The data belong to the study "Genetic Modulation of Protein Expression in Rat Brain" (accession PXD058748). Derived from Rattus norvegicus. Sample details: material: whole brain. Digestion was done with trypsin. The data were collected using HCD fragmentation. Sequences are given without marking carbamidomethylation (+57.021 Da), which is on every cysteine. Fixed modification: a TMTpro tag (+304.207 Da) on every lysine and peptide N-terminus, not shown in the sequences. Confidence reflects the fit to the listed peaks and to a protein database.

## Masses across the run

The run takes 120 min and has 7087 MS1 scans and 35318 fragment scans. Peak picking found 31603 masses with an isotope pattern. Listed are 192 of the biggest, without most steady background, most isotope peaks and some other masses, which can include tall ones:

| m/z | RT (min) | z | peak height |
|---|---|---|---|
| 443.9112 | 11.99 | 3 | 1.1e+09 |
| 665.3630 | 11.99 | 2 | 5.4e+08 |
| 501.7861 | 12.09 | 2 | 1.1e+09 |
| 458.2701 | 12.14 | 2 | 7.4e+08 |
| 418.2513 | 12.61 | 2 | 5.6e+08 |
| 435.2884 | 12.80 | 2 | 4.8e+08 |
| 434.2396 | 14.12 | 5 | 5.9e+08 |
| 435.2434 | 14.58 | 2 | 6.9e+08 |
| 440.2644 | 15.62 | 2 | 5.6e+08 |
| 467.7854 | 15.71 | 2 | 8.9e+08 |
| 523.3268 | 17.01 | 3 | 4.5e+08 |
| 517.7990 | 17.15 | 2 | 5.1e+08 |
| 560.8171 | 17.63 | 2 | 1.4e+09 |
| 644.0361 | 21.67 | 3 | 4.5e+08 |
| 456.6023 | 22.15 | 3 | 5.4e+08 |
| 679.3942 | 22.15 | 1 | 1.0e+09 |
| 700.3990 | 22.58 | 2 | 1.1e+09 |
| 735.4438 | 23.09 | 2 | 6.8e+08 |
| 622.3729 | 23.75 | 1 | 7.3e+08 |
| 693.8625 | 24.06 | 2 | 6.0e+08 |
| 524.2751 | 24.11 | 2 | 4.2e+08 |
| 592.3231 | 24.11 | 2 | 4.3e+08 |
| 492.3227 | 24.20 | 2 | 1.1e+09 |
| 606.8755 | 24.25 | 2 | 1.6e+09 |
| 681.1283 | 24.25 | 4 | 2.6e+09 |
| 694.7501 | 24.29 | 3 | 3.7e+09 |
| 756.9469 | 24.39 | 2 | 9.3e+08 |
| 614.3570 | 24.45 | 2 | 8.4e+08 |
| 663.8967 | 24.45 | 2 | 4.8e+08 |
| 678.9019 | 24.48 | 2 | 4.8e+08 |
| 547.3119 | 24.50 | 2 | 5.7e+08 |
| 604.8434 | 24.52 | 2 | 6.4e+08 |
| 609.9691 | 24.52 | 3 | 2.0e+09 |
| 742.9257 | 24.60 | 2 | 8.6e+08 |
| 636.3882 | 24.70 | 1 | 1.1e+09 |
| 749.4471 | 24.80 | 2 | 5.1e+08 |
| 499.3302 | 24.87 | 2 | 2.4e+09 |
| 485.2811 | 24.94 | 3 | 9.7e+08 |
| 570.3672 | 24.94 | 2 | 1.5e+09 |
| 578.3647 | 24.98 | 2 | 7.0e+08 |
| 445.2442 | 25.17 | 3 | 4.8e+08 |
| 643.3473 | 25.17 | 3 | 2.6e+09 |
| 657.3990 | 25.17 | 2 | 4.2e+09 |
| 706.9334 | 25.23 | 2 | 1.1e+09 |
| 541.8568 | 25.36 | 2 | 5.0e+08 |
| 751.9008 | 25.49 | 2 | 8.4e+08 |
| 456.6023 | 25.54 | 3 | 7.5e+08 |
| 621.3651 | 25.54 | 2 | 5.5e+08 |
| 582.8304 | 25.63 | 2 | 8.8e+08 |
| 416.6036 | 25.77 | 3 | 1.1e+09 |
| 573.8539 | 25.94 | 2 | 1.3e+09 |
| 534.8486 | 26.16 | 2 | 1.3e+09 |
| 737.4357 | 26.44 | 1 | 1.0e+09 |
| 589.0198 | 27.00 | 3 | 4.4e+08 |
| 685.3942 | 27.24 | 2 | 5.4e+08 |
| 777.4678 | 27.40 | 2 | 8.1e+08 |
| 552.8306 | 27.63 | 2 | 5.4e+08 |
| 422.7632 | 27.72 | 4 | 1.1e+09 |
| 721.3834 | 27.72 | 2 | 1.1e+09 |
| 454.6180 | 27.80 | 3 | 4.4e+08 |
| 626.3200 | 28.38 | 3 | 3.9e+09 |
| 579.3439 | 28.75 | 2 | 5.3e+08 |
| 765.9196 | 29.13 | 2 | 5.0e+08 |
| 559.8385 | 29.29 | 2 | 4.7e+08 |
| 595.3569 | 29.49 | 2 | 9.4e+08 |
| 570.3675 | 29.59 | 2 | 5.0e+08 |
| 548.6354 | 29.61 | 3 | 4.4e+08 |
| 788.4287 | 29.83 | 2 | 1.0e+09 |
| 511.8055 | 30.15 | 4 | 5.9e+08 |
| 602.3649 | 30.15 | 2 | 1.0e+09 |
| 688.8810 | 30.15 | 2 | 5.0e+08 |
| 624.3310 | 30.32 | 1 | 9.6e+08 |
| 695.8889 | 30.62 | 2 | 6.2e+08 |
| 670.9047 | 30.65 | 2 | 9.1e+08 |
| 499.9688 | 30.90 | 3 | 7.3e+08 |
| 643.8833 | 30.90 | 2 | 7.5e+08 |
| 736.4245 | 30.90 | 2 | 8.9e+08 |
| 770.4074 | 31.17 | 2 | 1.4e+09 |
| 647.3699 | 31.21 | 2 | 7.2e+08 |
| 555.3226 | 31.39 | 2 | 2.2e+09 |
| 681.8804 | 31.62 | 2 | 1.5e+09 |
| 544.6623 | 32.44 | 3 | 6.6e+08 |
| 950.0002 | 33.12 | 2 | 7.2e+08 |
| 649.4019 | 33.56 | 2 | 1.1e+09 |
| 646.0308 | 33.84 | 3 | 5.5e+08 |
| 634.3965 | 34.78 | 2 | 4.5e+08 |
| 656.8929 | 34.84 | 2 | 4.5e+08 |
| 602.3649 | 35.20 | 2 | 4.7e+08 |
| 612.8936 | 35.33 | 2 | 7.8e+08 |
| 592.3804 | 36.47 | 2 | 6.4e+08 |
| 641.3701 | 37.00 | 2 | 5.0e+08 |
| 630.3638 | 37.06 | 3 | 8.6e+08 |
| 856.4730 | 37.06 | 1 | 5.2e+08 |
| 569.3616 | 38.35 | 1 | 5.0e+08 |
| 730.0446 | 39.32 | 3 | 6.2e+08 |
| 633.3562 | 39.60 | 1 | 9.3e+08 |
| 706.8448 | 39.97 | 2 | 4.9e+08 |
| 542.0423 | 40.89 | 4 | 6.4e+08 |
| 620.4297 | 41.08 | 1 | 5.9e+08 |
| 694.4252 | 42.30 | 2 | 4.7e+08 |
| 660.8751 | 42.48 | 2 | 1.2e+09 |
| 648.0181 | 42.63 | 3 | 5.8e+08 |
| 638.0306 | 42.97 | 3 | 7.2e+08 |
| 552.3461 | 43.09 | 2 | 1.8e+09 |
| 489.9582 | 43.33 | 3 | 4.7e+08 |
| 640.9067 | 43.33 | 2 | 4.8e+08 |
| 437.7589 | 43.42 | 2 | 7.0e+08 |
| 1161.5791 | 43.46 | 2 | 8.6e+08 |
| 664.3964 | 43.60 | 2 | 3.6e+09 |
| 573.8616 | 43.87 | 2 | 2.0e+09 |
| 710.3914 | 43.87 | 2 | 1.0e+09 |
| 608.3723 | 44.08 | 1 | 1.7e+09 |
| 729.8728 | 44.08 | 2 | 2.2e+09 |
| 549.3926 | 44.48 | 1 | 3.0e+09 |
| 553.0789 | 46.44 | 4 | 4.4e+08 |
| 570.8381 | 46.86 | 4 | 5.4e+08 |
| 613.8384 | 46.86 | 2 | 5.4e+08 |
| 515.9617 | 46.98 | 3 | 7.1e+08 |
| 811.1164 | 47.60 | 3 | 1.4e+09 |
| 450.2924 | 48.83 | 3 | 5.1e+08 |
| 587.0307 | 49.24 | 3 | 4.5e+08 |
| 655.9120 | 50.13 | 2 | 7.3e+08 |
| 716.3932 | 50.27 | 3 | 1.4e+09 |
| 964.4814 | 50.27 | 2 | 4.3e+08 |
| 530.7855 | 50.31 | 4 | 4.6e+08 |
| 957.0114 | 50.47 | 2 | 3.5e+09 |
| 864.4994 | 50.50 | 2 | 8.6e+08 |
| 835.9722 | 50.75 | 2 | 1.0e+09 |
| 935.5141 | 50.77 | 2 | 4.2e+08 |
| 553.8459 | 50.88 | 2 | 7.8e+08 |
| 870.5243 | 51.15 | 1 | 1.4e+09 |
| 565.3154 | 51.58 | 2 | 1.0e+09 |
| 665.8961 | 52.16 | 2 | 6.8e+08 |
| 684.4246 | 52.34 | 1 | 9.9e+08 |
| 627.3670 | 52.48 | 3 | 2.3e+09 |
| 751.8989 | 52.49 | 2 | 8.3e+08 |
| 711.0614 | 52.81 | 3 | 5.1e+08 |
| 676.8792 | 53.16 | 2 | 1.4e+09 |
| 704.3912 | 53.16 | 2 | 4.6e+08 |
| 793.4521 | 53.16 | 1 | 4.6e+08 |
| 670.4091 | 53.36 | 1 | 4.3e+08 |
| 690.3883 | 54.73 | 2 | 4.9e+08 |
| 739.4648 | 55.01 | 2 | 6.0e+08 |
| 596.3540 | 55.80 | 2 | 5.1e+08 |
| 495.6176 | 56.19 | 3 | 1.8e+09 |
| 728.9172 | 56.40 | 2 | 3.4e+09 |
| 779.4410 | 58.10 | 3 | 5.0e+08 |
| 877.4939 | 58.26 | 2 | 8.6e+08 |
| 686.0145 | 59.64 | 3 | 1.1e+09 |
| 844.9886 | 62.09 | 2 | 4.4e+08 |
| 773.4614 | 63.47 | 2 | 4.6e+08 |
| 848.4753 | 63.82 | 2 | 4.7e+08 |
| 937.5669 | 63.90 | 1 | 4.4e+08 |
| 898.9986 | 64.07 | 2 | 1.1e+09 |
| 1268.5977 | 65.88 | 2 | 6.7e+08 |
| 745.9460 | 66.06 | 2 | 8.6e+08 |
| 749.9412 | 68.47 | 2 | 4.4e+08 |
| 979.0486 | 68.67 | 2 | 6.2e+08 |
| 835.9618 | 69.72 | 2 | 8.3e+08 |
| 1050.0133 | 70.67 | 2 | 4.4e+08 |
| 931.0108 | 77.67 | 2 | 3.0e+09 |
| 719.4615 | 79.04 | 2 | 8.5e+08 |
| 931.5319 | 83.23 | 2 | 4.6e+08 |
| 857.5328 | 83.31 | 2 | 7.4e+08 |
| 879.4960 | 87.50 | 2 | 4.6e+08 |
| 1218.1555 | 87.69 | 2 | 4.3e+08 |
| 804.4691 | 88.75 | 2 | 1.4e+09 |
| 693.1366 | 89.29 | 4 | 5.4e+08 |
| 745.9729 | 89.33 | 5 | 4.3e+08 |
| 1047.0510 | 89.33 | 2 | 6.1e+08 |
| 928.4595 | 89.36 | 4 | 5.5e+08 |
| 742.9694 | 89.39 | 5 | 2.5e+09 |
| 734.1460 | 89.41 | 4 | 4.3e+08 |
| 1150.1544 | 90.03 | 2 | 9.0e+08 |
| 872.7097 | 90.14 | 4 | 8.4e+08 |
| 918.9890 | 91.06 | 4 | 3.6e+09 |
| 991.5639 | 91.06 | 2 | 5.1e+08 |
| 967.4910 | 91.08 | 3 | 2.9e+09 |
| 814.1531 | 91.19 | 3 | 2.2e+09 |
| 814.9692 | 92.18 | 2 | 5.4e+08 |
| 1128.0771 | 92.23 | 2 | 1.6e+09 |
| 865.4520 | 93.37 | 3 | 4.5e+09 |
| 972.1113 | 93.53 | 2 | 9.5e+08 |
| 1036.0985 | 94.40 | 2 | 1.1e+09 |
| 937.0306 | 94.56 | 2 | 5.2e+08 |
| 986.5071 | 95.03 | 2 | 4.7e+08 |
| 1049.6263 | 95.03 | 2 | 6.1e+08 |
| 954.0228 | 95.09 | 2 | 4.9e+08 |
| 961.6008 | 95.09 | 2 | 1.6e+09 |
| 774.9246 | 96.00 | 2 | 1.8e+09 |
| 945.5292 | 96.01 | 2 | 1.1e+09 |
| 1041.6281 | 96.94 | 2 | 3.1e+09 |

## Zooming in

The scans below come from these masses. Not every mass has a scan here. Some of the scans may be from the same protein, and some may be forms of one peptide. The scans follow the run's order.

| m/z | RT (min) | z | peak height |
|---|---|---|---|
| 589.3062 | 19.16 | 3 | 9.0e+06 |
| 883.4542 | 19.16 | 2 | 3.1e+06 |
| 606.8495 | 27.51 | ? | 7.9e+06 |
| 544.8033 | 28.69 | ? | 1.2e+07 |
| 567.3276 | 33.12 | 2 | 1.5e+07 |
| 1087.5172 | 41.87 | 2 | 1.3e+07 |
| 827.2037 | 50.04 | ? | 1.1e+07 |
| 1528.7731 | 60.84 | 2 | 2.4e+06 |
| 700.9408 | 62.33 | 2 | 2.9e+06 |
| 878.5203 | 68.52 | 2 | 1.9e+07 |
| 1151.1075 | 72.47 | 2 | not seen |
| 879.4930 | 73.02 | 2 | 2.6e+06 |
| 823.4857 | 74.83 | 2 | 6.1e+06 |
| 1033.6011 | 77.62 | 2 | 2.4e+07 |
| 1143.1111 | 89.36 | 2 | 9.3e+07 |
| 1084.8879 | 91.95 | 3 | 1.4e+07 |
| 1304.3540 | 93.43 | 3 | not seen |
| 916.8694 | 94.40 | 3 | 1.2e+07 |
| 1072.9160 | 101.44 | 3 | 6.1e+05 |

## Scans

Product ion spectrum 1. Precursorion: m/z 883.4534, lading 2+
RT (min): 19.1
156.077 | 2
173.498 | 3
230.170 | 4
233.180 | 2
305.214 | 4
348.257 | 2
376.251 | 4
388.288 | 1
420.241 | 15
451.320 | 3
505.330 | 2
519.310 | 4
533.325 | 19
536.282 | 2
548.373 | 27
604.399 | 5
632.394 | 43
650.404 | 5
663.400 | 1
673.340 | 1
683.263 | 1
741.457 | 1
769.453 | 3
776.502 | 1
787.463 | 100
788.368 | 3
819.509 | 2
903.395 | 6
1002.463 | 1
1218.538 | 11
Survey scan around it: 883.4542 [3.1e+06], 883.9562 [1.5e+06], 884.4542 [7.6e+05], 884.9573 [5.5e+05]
Assignment: ACHDDVTDPK, almost certain, 99%
Protein: Calcium-activated potassium channel subunit alpha-1 (Kcnma1, Q62976)
Fragment matches: 451.320 is y(1), 548.373 is y(2), 663.400 is y(3), 376.251 is b(1), 536.282 is b(2), 673.340 is b(3), 788.368 is b(4), 903.395 is b(5), 1002.463 is b(6), 1218.538 is b(8), 348.257 is a(1), 305.214 is tag ion

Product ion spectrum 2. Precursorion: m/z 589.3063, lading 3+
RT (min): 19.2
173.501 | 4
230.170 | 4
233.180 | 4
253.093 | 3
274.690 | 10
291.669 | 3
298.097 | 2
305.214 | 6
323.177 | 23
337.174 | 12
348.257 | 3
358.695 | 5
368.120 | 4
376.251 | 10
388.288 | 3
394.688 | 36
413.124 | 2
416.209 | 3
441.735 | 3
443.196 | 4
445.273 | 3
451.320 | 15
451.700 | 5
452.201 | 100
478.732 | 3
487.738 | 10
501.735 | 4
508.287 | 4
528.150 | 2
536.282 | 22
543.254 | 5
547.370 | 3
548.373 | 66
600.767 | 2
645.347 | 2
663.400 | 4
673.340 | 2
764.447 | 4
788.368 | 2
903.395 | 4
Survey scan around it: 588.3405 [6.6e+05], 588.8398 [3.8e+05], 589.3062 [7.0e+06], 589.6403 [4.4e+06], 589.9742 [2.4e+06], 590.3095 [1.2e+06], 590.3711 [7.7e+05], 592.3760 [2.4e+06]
The same neutral mass as scan 1, in a different charge state and at about the same time. Recurring here: scan 1's b(1), b(2), b(3), b(4), b(5), y(1), y(2) and y(3).
Assignment: ACHDDVTDPK, almost certain, 99%
Protein: Calcium-activated potassium channel subunit alpha-1 (Kcnma1, Q62976)
Fragment matches: 451.320 is y(1), 548.373 is y(2), 274.690 is y(2) 2+, 663.400 is y(3), 764.447 is y(4), 376.251 is b(1), 536.282 is b(2), 673.340 is b(3), 337.174 is b(3) 2+, 788.368 is b(4), 394.688 is b(4) 2+, 903.395 is b(5), 452.201 is b(5) 2+, 501.735 is b(6) 2+, 443.196 is b(5)-H2O 2+, 543.254 is b(7)-H2O 2+, 600.767 is b(8)-H2O 2+, 348.257 is a(1), 508.287 is a(2), 645.347 is a(3), 253.093 is int HD, 298.097 is int CH, 368.120 is int HDD, 413.124 is int CHD, 528.150 is int CHDD, 305.214 is tag ion

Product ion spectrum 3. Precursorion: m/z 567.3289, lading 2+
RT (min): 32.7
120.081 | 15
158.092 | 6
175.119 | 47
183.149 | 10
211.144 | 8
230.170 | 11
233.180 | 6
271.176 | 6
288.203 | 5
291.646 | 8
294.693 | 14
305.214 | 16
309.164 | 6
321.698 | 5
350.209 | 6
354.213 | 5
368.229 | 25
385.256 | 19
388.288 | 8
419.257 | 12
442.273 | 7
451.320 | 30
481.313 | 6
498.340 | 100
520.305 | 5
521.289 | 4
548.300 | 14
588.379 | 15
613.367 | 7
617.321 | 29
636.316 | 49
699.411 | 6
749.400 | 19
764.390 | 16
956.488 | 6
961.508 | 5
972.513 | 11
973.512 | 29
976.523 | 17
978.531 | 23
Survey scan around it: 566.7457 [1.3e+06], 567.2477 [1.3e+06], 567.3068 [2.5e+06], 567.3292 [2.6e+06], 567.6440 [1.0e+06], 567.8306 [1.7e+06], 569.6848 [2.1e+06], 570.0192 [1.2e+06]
Assignment: SEDLPLR, almost certain, 98%
Protein: Extended synaptotagmin-1 (Esyt1, A6KSE8)
Fragment matches: 175.119 is y(1), 288.203 is y(2), 385.256 is y(3), 498.340 is y(4), 613.367 is y(5), 521.289 is b(2), 636.316 is b(3), 749.400 is b(4), 158.092 is y(1)-NH3, 271.176 is y(2)-NH3, 368.229 is y(3)-NH3, 481.313 is y(4)-NH3, 183.149 is int LP-CO, 211.144 is int LP, 305.214 is tag ion

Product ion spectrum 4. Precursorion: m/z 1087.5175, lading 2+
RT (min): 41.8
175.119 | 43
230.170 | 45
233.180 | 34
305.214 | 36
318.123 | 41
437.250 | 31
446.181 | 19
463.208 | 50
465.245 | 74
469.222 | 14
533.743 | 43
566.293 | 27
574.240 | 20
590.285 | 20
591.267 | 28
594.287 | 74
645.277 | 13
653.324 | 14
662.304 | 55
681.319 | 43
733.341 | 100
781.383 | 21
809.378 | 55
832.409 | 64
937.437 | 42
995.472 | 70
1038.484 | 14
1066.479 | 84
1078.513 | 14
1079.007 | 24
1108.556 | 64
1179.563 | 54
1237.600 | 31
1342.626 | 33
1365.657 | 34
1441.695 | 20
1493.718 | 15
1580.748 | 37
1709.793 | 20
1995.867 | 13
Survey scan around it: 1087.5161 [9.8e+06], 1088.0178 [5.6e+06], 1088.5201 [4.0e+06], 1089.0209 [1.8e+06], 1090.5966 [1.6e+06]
Assignment: CESQQELYVAAQGACR, almost certain, 99%
Protein: Agrin (Agrn, P25304)
Fragment matches: 175.119 is y(1), 463.208 is y(4), 591.267 is y(5), 662.304 is y(6), 733.341 is y(7), 832.409 is y(8), 995.472 is y(9), 1108.556 is y(10), 1237.600 is y(11), 1365.657 is y(12), 1493.718 is y(13), 1580.748 is y(14), 1709.793 is y(15), 465.245 is b(1), 594.287 is b(2), 681.319 is b(3), 809.378 is b(4), 937.437 is b(5), 1066.479 is b(6), 1179.563 is b(7), 1342.626 is b(8), 1441.695 is b(9), 318.123 is y(2)-NH3, 446.181 is y(4)-NH3, 574.240 is y(5)-NH3, 645.277 is y(6)-NH3, 437.250 is a(1), 566.293 is a(2), 653.324 is a(3), 781.383 is a(4), 1038.484 is a(6), 1078.513 is precursor-H2O 2+, 1079.007 is precursor-NH3 2+, 305.214 is tag ion

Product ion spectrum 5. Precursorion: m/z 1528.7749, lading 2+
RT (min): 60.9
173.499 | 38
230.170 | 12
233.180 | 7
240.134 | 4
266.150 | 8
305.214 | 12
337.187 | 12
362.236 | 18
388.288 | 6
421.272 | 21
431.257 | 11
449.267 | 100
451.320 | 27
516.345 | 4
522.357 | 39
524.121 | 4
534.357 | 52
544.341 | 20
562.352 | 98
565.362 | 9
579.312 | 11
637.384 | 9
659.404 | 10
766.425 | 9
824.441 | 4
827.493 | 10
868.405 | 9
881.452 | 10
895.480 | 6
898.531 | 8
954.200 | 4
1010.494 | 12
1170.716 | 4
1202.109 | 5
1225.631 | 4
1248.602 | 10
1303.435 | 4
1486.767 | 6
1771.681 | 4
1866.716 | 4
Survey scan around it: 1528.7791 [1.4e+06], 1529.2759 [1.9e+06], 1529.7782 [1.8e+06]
Assignment: GSLPPAALESSDSTNTTIEDEDAK, almost certain, 99%
Protein: a variant or close relative of Calcium/calmodulin-dependent protein kinase type II subunit beta (Camk2b, P08413)
Fragment matches: 451.320 is y(1), 522.357 is y(2), 637.384 is y(3), 766.425 is y(4), 881.452 is y(5), 1010.494 is y(6), 362.236 is b(1), 449.267 is b(2), 562.352 is b(3), 659.404 is b(4), 827.493 is b(6), 898.531 is b(7), 431.257 is b(2)-H2O, 544.341 is b(3)-H2O, 421.272 is a(2), 534.357 is a(3), 240.134 is int PAA, 266.150 is int PPA, 337.187 is int PPAA, 579.312 is int PPAALE, 305.214 is tag ion

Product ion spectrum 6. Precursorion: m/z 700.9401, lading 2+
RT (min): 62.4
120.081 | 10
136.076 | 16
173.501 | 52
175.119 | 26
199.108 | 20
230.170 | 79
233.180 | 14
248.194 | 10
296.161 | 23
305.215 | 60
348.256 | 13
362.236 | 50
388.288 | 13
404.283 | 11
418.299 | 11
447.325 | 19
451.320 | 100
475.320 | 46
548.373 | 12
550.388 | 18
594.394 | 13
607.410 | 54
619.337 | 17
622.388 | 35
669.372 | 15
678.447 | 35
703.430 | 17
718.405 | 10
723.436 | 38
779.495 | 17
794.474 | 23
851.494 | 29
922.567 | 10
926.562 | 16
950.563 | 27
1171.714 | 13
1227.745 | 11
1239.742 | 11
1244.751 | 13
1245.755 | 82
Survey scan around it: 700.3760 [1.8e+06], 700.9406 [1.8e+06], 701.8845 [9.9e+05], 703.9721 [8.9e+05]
Assignment: GLFTAGVK, almost certain, 99%
Protein: Phosphatidate cytidylyltransferase, mitochondrial (Tamm41, D3ZKT0)
Fragment matches: 451.320 is y(1), 550.388 is y(2), 607.410 is y(3), 678.447 is y(4), 779.495 is y(5), 926.562 is y(6), 362.236 is b(1), 475.320 is b(2), 622.388 is b(3), 723.436 is b(4), 794.474 is b(5), 851.494 is b(6), 950.563 is b(7), 447.325 is a(2), 594.394 is a(3), 922.567 is a(7), 120.081 is immonium F, 305.215 is tag ion

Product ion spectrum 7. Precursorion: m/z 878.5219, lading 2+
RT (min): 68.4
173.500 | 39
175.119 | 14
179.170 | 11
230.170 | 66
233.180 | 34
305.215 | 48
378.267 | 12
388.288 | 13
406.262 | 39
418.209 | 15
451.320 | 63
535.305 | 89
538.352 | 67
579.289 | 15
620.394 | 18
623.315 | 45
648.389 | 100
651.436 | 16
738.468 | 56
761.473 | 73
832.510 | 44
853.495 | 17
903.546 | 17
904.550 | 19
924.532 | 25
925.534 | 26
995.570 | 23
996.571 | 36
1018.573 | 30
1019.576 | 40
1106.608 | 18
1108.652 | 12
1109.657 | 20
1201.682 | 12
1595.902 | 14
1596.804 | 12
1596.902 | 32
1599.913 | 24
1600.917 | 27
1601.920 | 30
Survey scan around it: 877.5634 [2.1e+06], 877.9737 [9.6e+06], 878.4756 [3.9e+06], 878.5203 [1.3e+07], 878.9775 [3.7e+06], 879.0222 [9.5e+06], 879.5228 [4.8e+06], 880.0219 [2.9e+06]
Assignment: TELLAADSLSK, almost certain, 99%
Protein: Diacylglycerol lipase-alpha (Dagla, Q5YLM1)
Fragment matches: 451.320 is y(1), 538.352 is y(2), 651.436 is y(3), 738.468 is y(4), 853.495 is y(5), 924.532 is y(6), 995.570 is y(7), 1108.652 is y(8), 406.262 is b(1), 535.305 is b(2), 648.389 is b(3), 761.473 is b(4), 832.510 is b(5), 903.546 is b(6), 1018.573 is b(7), 378.267 is a(1), 620.394 is a(3), 305.215 is tag ion, 904.550 is b(6) iso1, 925.534 is y(6) iso1

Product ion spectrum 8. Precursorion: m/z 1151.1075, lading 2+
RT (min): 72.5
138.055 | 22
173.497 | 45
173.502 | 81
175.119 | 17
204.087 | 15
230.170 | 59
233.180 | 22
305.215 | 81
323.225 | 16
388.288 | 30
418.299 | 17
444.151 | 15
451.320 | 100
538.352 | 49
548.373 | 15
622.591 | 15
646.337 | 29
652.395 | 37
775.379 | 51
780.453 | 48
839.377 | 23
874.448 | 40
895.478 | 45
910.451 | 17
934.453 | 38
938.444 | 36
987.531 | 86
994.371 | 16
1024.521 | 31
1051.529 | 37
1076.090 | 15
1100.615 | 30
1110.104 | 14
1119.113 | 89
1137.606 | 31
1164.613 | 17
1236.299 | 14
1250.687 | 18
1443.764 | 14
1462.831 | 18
Assignment: M(+15.99)EEEVLLLEDQNSK, almost certain, 99%
Protein: Myosin-10 (Myh10, Q9JLT0)
Fragment matches: 451.320 is y(1), 538.352 is y(2), 652.395 is y(3), 780.453 is y(4), 895.478 is y(5), 1024.521 is y(6), 1137.606 is y(7), 1250.687 is y(8), 1462.831 is y(10), 839.377 is b(4), 938.444 is b(5), 1051.529 is b(6), 1164.613 is b(7), 646.337 is b(3)-CH4SO, 775.379 is b(4)-CH4SO, 874.448 is b(5)-CH4SO, 987.531 is b(6)-CH4SO, 1100.615 is b(7)-CH4SO, 910.451 is a(5), 1119.113 is precursor-CH4SO 2+, 305.215 is tag ion

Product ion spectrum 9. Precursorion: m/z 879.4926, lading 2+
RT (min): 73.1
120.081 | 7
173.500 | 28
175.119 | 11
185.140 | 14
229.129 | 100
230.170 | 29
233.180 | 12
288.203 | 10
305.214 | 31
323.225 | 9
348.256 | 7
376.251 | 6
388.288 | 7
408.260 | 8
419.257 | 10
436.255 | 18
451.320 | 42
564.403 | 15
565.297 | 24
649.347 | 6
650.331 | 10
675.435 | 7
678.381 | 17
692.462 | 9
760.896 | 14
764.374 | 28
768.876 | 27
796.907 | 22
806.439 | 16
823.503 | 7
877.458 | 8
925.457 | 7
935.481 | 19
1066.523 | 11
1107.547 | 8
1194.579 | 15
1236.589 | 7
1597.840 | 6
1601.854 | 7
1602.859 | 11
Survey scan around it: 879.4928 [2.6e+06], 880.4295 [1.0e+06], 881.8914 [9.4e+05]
Assignment: MELQEMQLK, more likely than not, 80% / MEIQEMQLK, less likely, 20%
Protein: Tropomyosin beta chain (Tpm2, P58775) (or a close relative)
Fragment matches for the first candidate: 451.320 is y(1), 564.403 is y(2), 692.462 is y(3), 823.503 is y(4), 436.255 is b(1), 565.297 is b(2), 678.381 is b(3), 806.439 is b(4), 935.481 is b(5), 1066.523 is b(6), 1194.579 is b(7), 675.435 is y(3)-NH3, 408.260 is a(1), 305.214 is tag ion

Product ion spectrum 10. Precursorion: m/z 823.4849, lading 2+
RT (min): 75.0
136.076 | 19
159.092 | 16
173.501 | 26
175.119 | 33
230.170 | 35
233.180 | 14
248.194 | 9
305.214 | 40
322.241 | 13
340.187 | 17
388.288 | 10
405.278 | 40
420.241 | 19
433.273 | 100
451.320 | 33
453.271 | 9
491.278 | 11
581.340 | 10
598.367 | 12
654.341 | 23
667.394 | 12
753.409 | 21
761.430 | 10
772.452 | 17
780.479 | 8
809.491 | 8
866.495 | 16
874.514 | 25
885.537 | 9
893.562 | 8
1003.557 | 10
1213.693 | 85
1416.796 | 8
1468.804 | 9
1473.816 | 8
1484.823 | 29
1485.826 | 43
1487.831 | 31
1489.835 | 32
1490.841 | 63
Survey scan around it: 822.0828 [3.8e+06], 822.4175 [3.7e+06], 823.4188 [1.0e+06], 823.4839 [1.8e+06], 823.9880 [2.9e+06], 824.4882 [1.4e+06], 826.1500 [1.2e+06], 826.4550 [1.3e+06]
Assignment: QPIEIYGPVGLR, almost certain, 99%
Protein: Zinc phosphodiesterase ELAC protein 1 (Elac1, D3ZB91)
Fragment matches: 175.119 is y(1), 598.367 is y(6), 761.430 is y(7), 874.514 is y(8), 1003.557 is y(9), 1213.693 is y(11), 433.273 is b(1), 772.452 is b(4), 885.537 is b(5), 581.340 is y(6)-NH3, 405.278 is a(1), 340.187 is int PIE, 453.271 is int PIEI, 136.076 is immonium Y, 305.214 is tag ion

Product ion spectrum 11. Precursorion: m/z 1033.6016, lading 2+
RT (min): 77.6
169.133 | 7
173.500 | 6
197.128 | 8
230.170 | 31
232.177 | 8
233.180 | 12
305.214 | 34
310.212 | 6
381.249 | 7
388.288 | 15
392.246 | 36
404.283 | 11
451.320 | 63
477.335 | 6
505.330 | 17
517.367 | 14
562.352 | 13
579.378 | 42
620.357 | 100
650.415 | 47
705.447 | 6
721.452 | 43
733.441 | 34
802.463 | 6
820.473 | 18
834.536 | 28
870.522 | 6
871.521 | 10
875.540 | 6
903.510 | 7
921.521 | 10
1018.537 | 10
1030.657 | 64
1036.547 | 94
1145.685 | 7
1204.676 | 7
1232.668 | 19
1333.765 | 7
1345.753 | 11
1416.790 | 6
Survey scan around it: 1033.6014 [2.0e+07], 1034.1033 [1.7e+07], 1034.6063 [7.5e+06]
Assignment: SLDLSTDPVLAAQK, almost certain, 99%
Protein: Angiotensinogen (Agt, P01015)
Fragment matches: 451.320 is y(1), 579.378 is y(2), 650.415 is y(3), 721.452 is y(4), 834.536 is y(5), 1030.657 is y(7), 1145.685 is y(8), 1333.765 is y(10), 392.246 is b(1), 505.330 is b(2), 620.357 is b(3), 733.441 is b(4), 820.473 is b(5), 921.521 is b(6), 1036.547 is b(7), 1232.668 is b(9), 1345.753 is b(10), 1416.790 is b(11), 562.352 is y(2)-NH3, 802.463 is b(5)-H2O, 903.510 is b(6)-H2O, 1018.537 is b(7)-H2O, 477.335 is a(2), 705.447 is a(4), 1204.676 is a(9), 169.133 is int PV-CO, 197.128 is int PV, 310.212 is int PVL, 381.249 is int PVLA, 305.214 is tag ion

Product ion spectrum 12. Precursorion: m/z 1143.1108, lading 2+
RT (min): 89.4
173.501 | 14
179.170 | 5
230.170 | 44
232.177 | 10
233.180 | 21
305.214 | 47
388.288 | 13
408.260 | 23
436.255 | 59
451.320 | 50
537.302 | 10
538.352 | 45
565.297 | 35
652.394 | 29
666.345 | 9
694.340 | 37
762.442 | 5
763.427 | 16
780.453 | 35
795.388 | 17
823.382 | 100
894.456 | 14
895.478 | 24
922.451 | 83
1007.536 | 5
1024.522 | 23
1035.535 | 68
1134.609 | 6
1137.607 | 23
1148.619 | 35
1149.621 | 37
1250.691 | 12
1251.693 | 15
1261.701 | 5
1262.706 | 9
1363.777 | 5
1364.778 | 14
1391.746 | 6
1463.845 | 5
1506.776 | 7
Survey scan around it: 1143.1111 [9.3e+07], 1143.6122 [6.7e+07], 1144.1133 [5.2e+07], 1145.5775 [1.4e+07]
Compared with scan 8, this peptide measures about 15.99 Da lighter. The peaks in common include that scan's y(1), y(2), y(3), y(4), y(5), y(6), y(7) and y(8). Shifted by that mass: that scan's b(4) to 823.382, b(5) to 922.451, b(6) to 1035.535, b(7) to 1148.619.
Assignment: MEEEVLLLEDQNSK, almost certain, 99%
Protein: Myosin-10 (Myh10, Q9JLT0)
Fragment matches: 451.320 is y(1), 538.352 is y(2), 652.394 is y(3), 780.453 is y(4), 895.478 is y(5), 1024.522 is y(6), 1137.607 is y(7), 1250.691 is y(8), 1363.777 is y(9), 436.255 is b(1), 565.297 is b(2), 694.340 is b(3), 823.382 is b(4), 922.451 is b(5), 1035.535 is b(6), 1148.619 is b(7), 1261.701 is b(8), 762.442 is y(4)-H2O, 763.427 is y(4)-NH3, 408.260 is a(1), 537.302 is a(2), 666.345 is a(3), 795.388 is a(4), 894.456 is a(5), 1007.536 is a(6), 1134.609 is precursor-NH3 2+, 305.214 is tag ion, 1149.621 is b(7) iso1, 1251.693 is y(8) iso1

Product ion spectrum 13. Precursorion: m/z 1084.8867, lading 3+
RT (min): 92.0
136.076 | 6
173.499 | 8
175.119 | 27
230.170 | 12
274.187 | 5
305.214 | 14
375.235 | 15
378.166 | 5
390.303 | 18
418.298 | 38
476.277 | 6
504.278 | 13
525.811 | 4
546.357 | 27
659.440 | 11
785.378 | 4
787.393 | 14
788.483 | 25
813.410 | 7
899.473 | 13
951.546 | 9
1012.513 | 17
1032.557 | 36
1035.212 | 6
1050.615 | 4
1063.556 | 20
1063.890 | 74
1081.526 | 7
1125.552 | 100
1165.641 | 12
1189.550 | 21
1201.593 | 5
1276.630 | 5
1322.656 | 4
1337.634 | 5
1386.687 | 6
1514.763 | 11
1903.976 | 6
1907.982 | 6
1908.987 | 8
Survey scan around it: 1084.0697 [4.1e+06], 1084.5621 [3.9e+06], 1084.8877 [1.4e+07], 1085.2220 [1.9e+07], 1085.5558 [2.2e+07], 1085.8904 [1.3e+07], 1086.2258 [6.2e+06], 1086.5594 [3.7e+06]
Assignment: LQLEYVDVVFANRPDPNTPM(+15.99)EETVR, almost certain, 99%
Protein: Voltage-gated potassium channel subunit beta-2 (Kcnab2, P62483)
Fragment matches: 175.119 is y(1), 274.187 is y(2), 375.235 is y(3), 504.278 is y(4), 1189.550 is y(10), 418.298 is b(1), 546.357 is b(2), 659.440 is b(3), 788.483 is b(4), 951.546 is b(5), 1050.615 is b(6), 1165.641 is b(7), 1032.557 is b(15) 2+, 813.410 is y(7)-CH4SO, 1125.552 is y(10)-CH4SO, 1337.634 is y(12)-CH4SO, 390.303 is a(1), 1063.556 is precursor-CH4SO 3+, 378.166 is int YVD, 136.076 is immonium Y, 305.214 is tag ion, 1063.890 is precursor-CH4SO 3+ iso1

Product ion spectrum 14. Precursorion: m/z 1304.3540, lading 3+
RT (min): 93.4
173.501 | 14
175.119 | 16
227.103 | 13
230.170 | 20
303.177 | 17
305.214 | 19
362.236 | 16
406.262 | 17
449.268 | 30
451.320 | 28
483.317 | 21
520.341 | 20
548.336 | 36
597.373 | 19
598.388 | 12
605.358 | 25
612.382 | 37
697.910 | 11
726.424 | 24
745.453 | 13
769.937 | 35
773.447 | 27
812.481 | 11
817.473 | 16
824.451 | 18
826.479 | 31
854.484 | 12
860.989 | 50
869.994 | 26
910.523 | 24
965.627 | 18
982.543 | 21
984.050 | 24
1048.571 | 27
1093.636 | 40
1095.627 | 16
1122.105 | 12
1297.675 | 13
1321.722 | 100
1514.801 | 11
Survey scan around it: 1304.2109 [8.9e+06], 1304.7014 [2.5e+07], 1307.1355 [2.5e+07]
Assignment: KLDLDNSGSLSVEEFM(+15.99)SLPELQQNPLVQR, highly likely, 90%
Protein: Calcineurin subunit B type 1 (Ppp3r1, P63100)
Fragment matches: 175.119 is y(1), 303.177 is y(2), 612.382 is y(5), 726.424 is y(6), 854.484 is y(7), 982.543 is y(8), 1095.627 is y(9), 1321.722 is y(11), 965.627 is b(3), 483.317 is b(3) 2+, 597.373 is b(5) 2+, 697.910 is b(7) 2+, 769.937 is b(9) 2+, 826.479 is b(10) 2+, 869.994 is b(11) 2+, 984.050 is b(13) 2+, 1048.571 is b(14) 2+, 1122.105 is b(15) 2+, 817.473 is b(10)-H2O 2+, 860.989 is b(11)-H2O 2+, 910.523 is b(12)-H2O 2+, 227.103 is int PE, 305.214 is tag ion

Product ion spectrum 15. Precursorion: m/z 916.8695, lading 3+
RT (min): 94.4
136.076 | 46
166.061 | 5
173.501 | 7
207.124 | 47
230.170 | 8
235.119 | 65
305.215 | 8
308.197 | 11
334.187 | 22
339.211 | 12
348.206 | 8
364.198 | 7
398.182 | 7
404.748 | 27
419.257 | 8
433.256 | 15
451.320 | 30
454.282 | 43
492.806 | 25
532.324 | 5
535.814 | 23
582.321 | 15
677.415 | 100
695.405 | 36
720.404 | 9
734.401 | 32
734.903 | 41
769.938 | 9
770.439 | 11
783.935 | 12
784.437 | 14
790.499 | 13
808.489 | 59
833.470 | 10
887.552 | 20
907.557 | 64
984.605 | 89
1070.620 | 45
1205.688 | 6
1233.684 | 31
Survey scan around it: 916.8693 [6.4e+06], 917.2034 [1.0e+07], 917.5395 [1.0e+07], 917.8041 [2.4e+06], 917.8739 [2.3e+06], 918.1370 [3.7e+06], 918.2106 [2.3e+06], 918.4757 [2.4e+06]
Assignment: NYLLVYYPHVVVPPLPEK, almost certain, 99%
Protein: Sorting nexin-4 (Snx4, A0A8I6AAD8)
Fragment matches: 451.320 is y(1), 677.415 is y(3), 339.211 is y(3) 2+, 790.499 is y(4), 887.552 is y(5), 984.605 is y(6), 492.806 is y(6) 2+, 419.257 is b(1), 582.321 is b(2), 695.405 is b(3), 808.489 is b(4), 907.557 is b(5), 1070.620 is b(6), 1233.684 is b(7), 734.401 is b(9) 2+, 783.935 is b(10) 2+, 833.470 is b(11) 2+, 1205.688 is a(7), 207.124 is int PH-CO, 235.119 is int PH, 308.197 is int PPL, 334.187 is int PHV, 398.182 is int YPH, 433.256 is int PHVV, 532.324 is int PHVVV, 136.076 is immonium Y, 305.215 is tag ion, 734.903 is b(9) 2+ iso1, 784.437 is b(10) 2+ iso1

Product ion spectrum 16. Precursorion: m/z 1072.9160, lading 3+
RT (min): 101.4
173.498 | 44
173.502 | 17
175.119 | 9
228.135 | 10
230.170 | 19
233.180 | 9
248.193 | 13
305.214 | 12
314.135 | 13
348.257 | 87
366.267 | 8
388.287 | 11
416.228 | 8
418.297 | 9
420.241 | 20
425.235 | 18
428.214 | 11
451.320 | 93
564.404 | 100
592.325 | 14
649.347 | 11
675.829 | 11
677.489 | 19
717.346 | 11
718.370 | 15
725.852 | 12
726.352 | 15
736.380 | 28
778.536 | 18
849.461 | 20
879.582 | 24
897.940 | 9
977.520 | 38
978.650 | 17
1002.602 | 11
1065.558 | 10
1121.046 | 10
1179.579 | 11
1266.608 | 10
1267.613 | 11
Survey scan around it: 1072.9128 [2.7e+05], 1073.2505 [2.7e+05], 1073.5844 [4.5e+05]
Assignment: DTAGSLQSDSTTETIAENIVTTILK, almost certain, 99%
Protein: Synemin (Synm, G3V9G5)
Fragment matches: 451.320 is y(1), 564.404 is y(2), 677.489 is y(3), 778.536 is y(4), 879.582 is y(5), 978.650 is y(6), 420.241 is b(1), 592.325 is b(3), 649.347 is b(4), 736.380 is b(5), 849.461 is b(6), 977.520 is b(7), 1179.579 is b(9), 1266.608 is b(10), 718.370 is b(5)-H2O, 228.135 is int NI, 428.214 is int IAEN, 305.214 is tag ion, 1267.613 is b(10) iso1

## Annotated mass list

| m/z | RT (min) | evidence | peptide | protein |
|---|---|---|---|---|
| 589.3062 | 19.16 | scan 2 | ACHDDVTDPK | Kcnma1 |
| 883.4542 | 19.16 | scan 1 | ACHDDVTDPK | Kcnma1 |
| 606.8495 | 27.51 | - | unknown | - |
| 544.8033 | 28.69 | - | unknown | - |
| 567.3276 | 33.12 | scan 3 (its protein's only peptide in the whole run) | SEDLPLR | Esyt1 (rests on one peptide) |
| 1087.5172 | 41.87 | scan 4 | CESQQELYVAAQGACR | Agrn |
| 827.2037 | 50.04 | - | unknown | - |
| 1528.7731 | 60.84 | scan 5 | GSLPPAALESSDSTNTTIEDEDAK | a variant or close relative of Camk2b |
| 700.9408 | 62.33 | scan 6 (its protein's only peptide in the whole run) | GLFTAGVK | Tamm41 (rests on one peptide) |
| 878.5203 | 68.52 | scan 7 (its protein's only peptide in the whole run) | TELLAADSLSK | Dagla (rests on one peptide) |
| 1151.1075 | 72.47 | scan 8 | M(+15.99)EEEVLLLEDQNSK | Myh10 |
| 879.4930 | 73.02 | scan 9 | MELQEMQLK (I or L uncertain) | Tpm2 (or a close relative) |
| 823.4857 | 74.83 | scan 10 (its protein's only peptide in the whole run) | QPIEIYGPVGLR | Elac1 (rests on one peptide) |
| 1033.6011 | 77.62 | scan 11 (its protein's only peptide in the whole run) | SLDLSTDPVLAAQK | Agt (rests on one peptide) |
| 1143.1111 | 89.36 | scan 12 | MEEEVLLLEDQNSK | Myh10 |
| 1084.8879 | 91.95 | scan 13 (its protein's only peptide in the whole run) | LQLEYVDVVFANRPDPNTPM(+15.99)EETVR | Kcnab2 (rests on one peptide) |
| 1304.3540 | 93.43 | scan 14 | KLDLDNSGSLSVEEFM(+15.99)SLPELQQNPLVQR | Ppp3r1 |
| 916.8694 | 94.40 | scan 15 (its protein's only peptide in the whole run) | NYLLVYYPHVVVPPLPEK | Snx4 (rests on one peptide) |
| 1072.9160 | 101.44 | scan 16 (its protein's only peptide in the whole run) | DTAGSLQSDSTTETIAENIVTTILK | Synm (rests on one peptide) |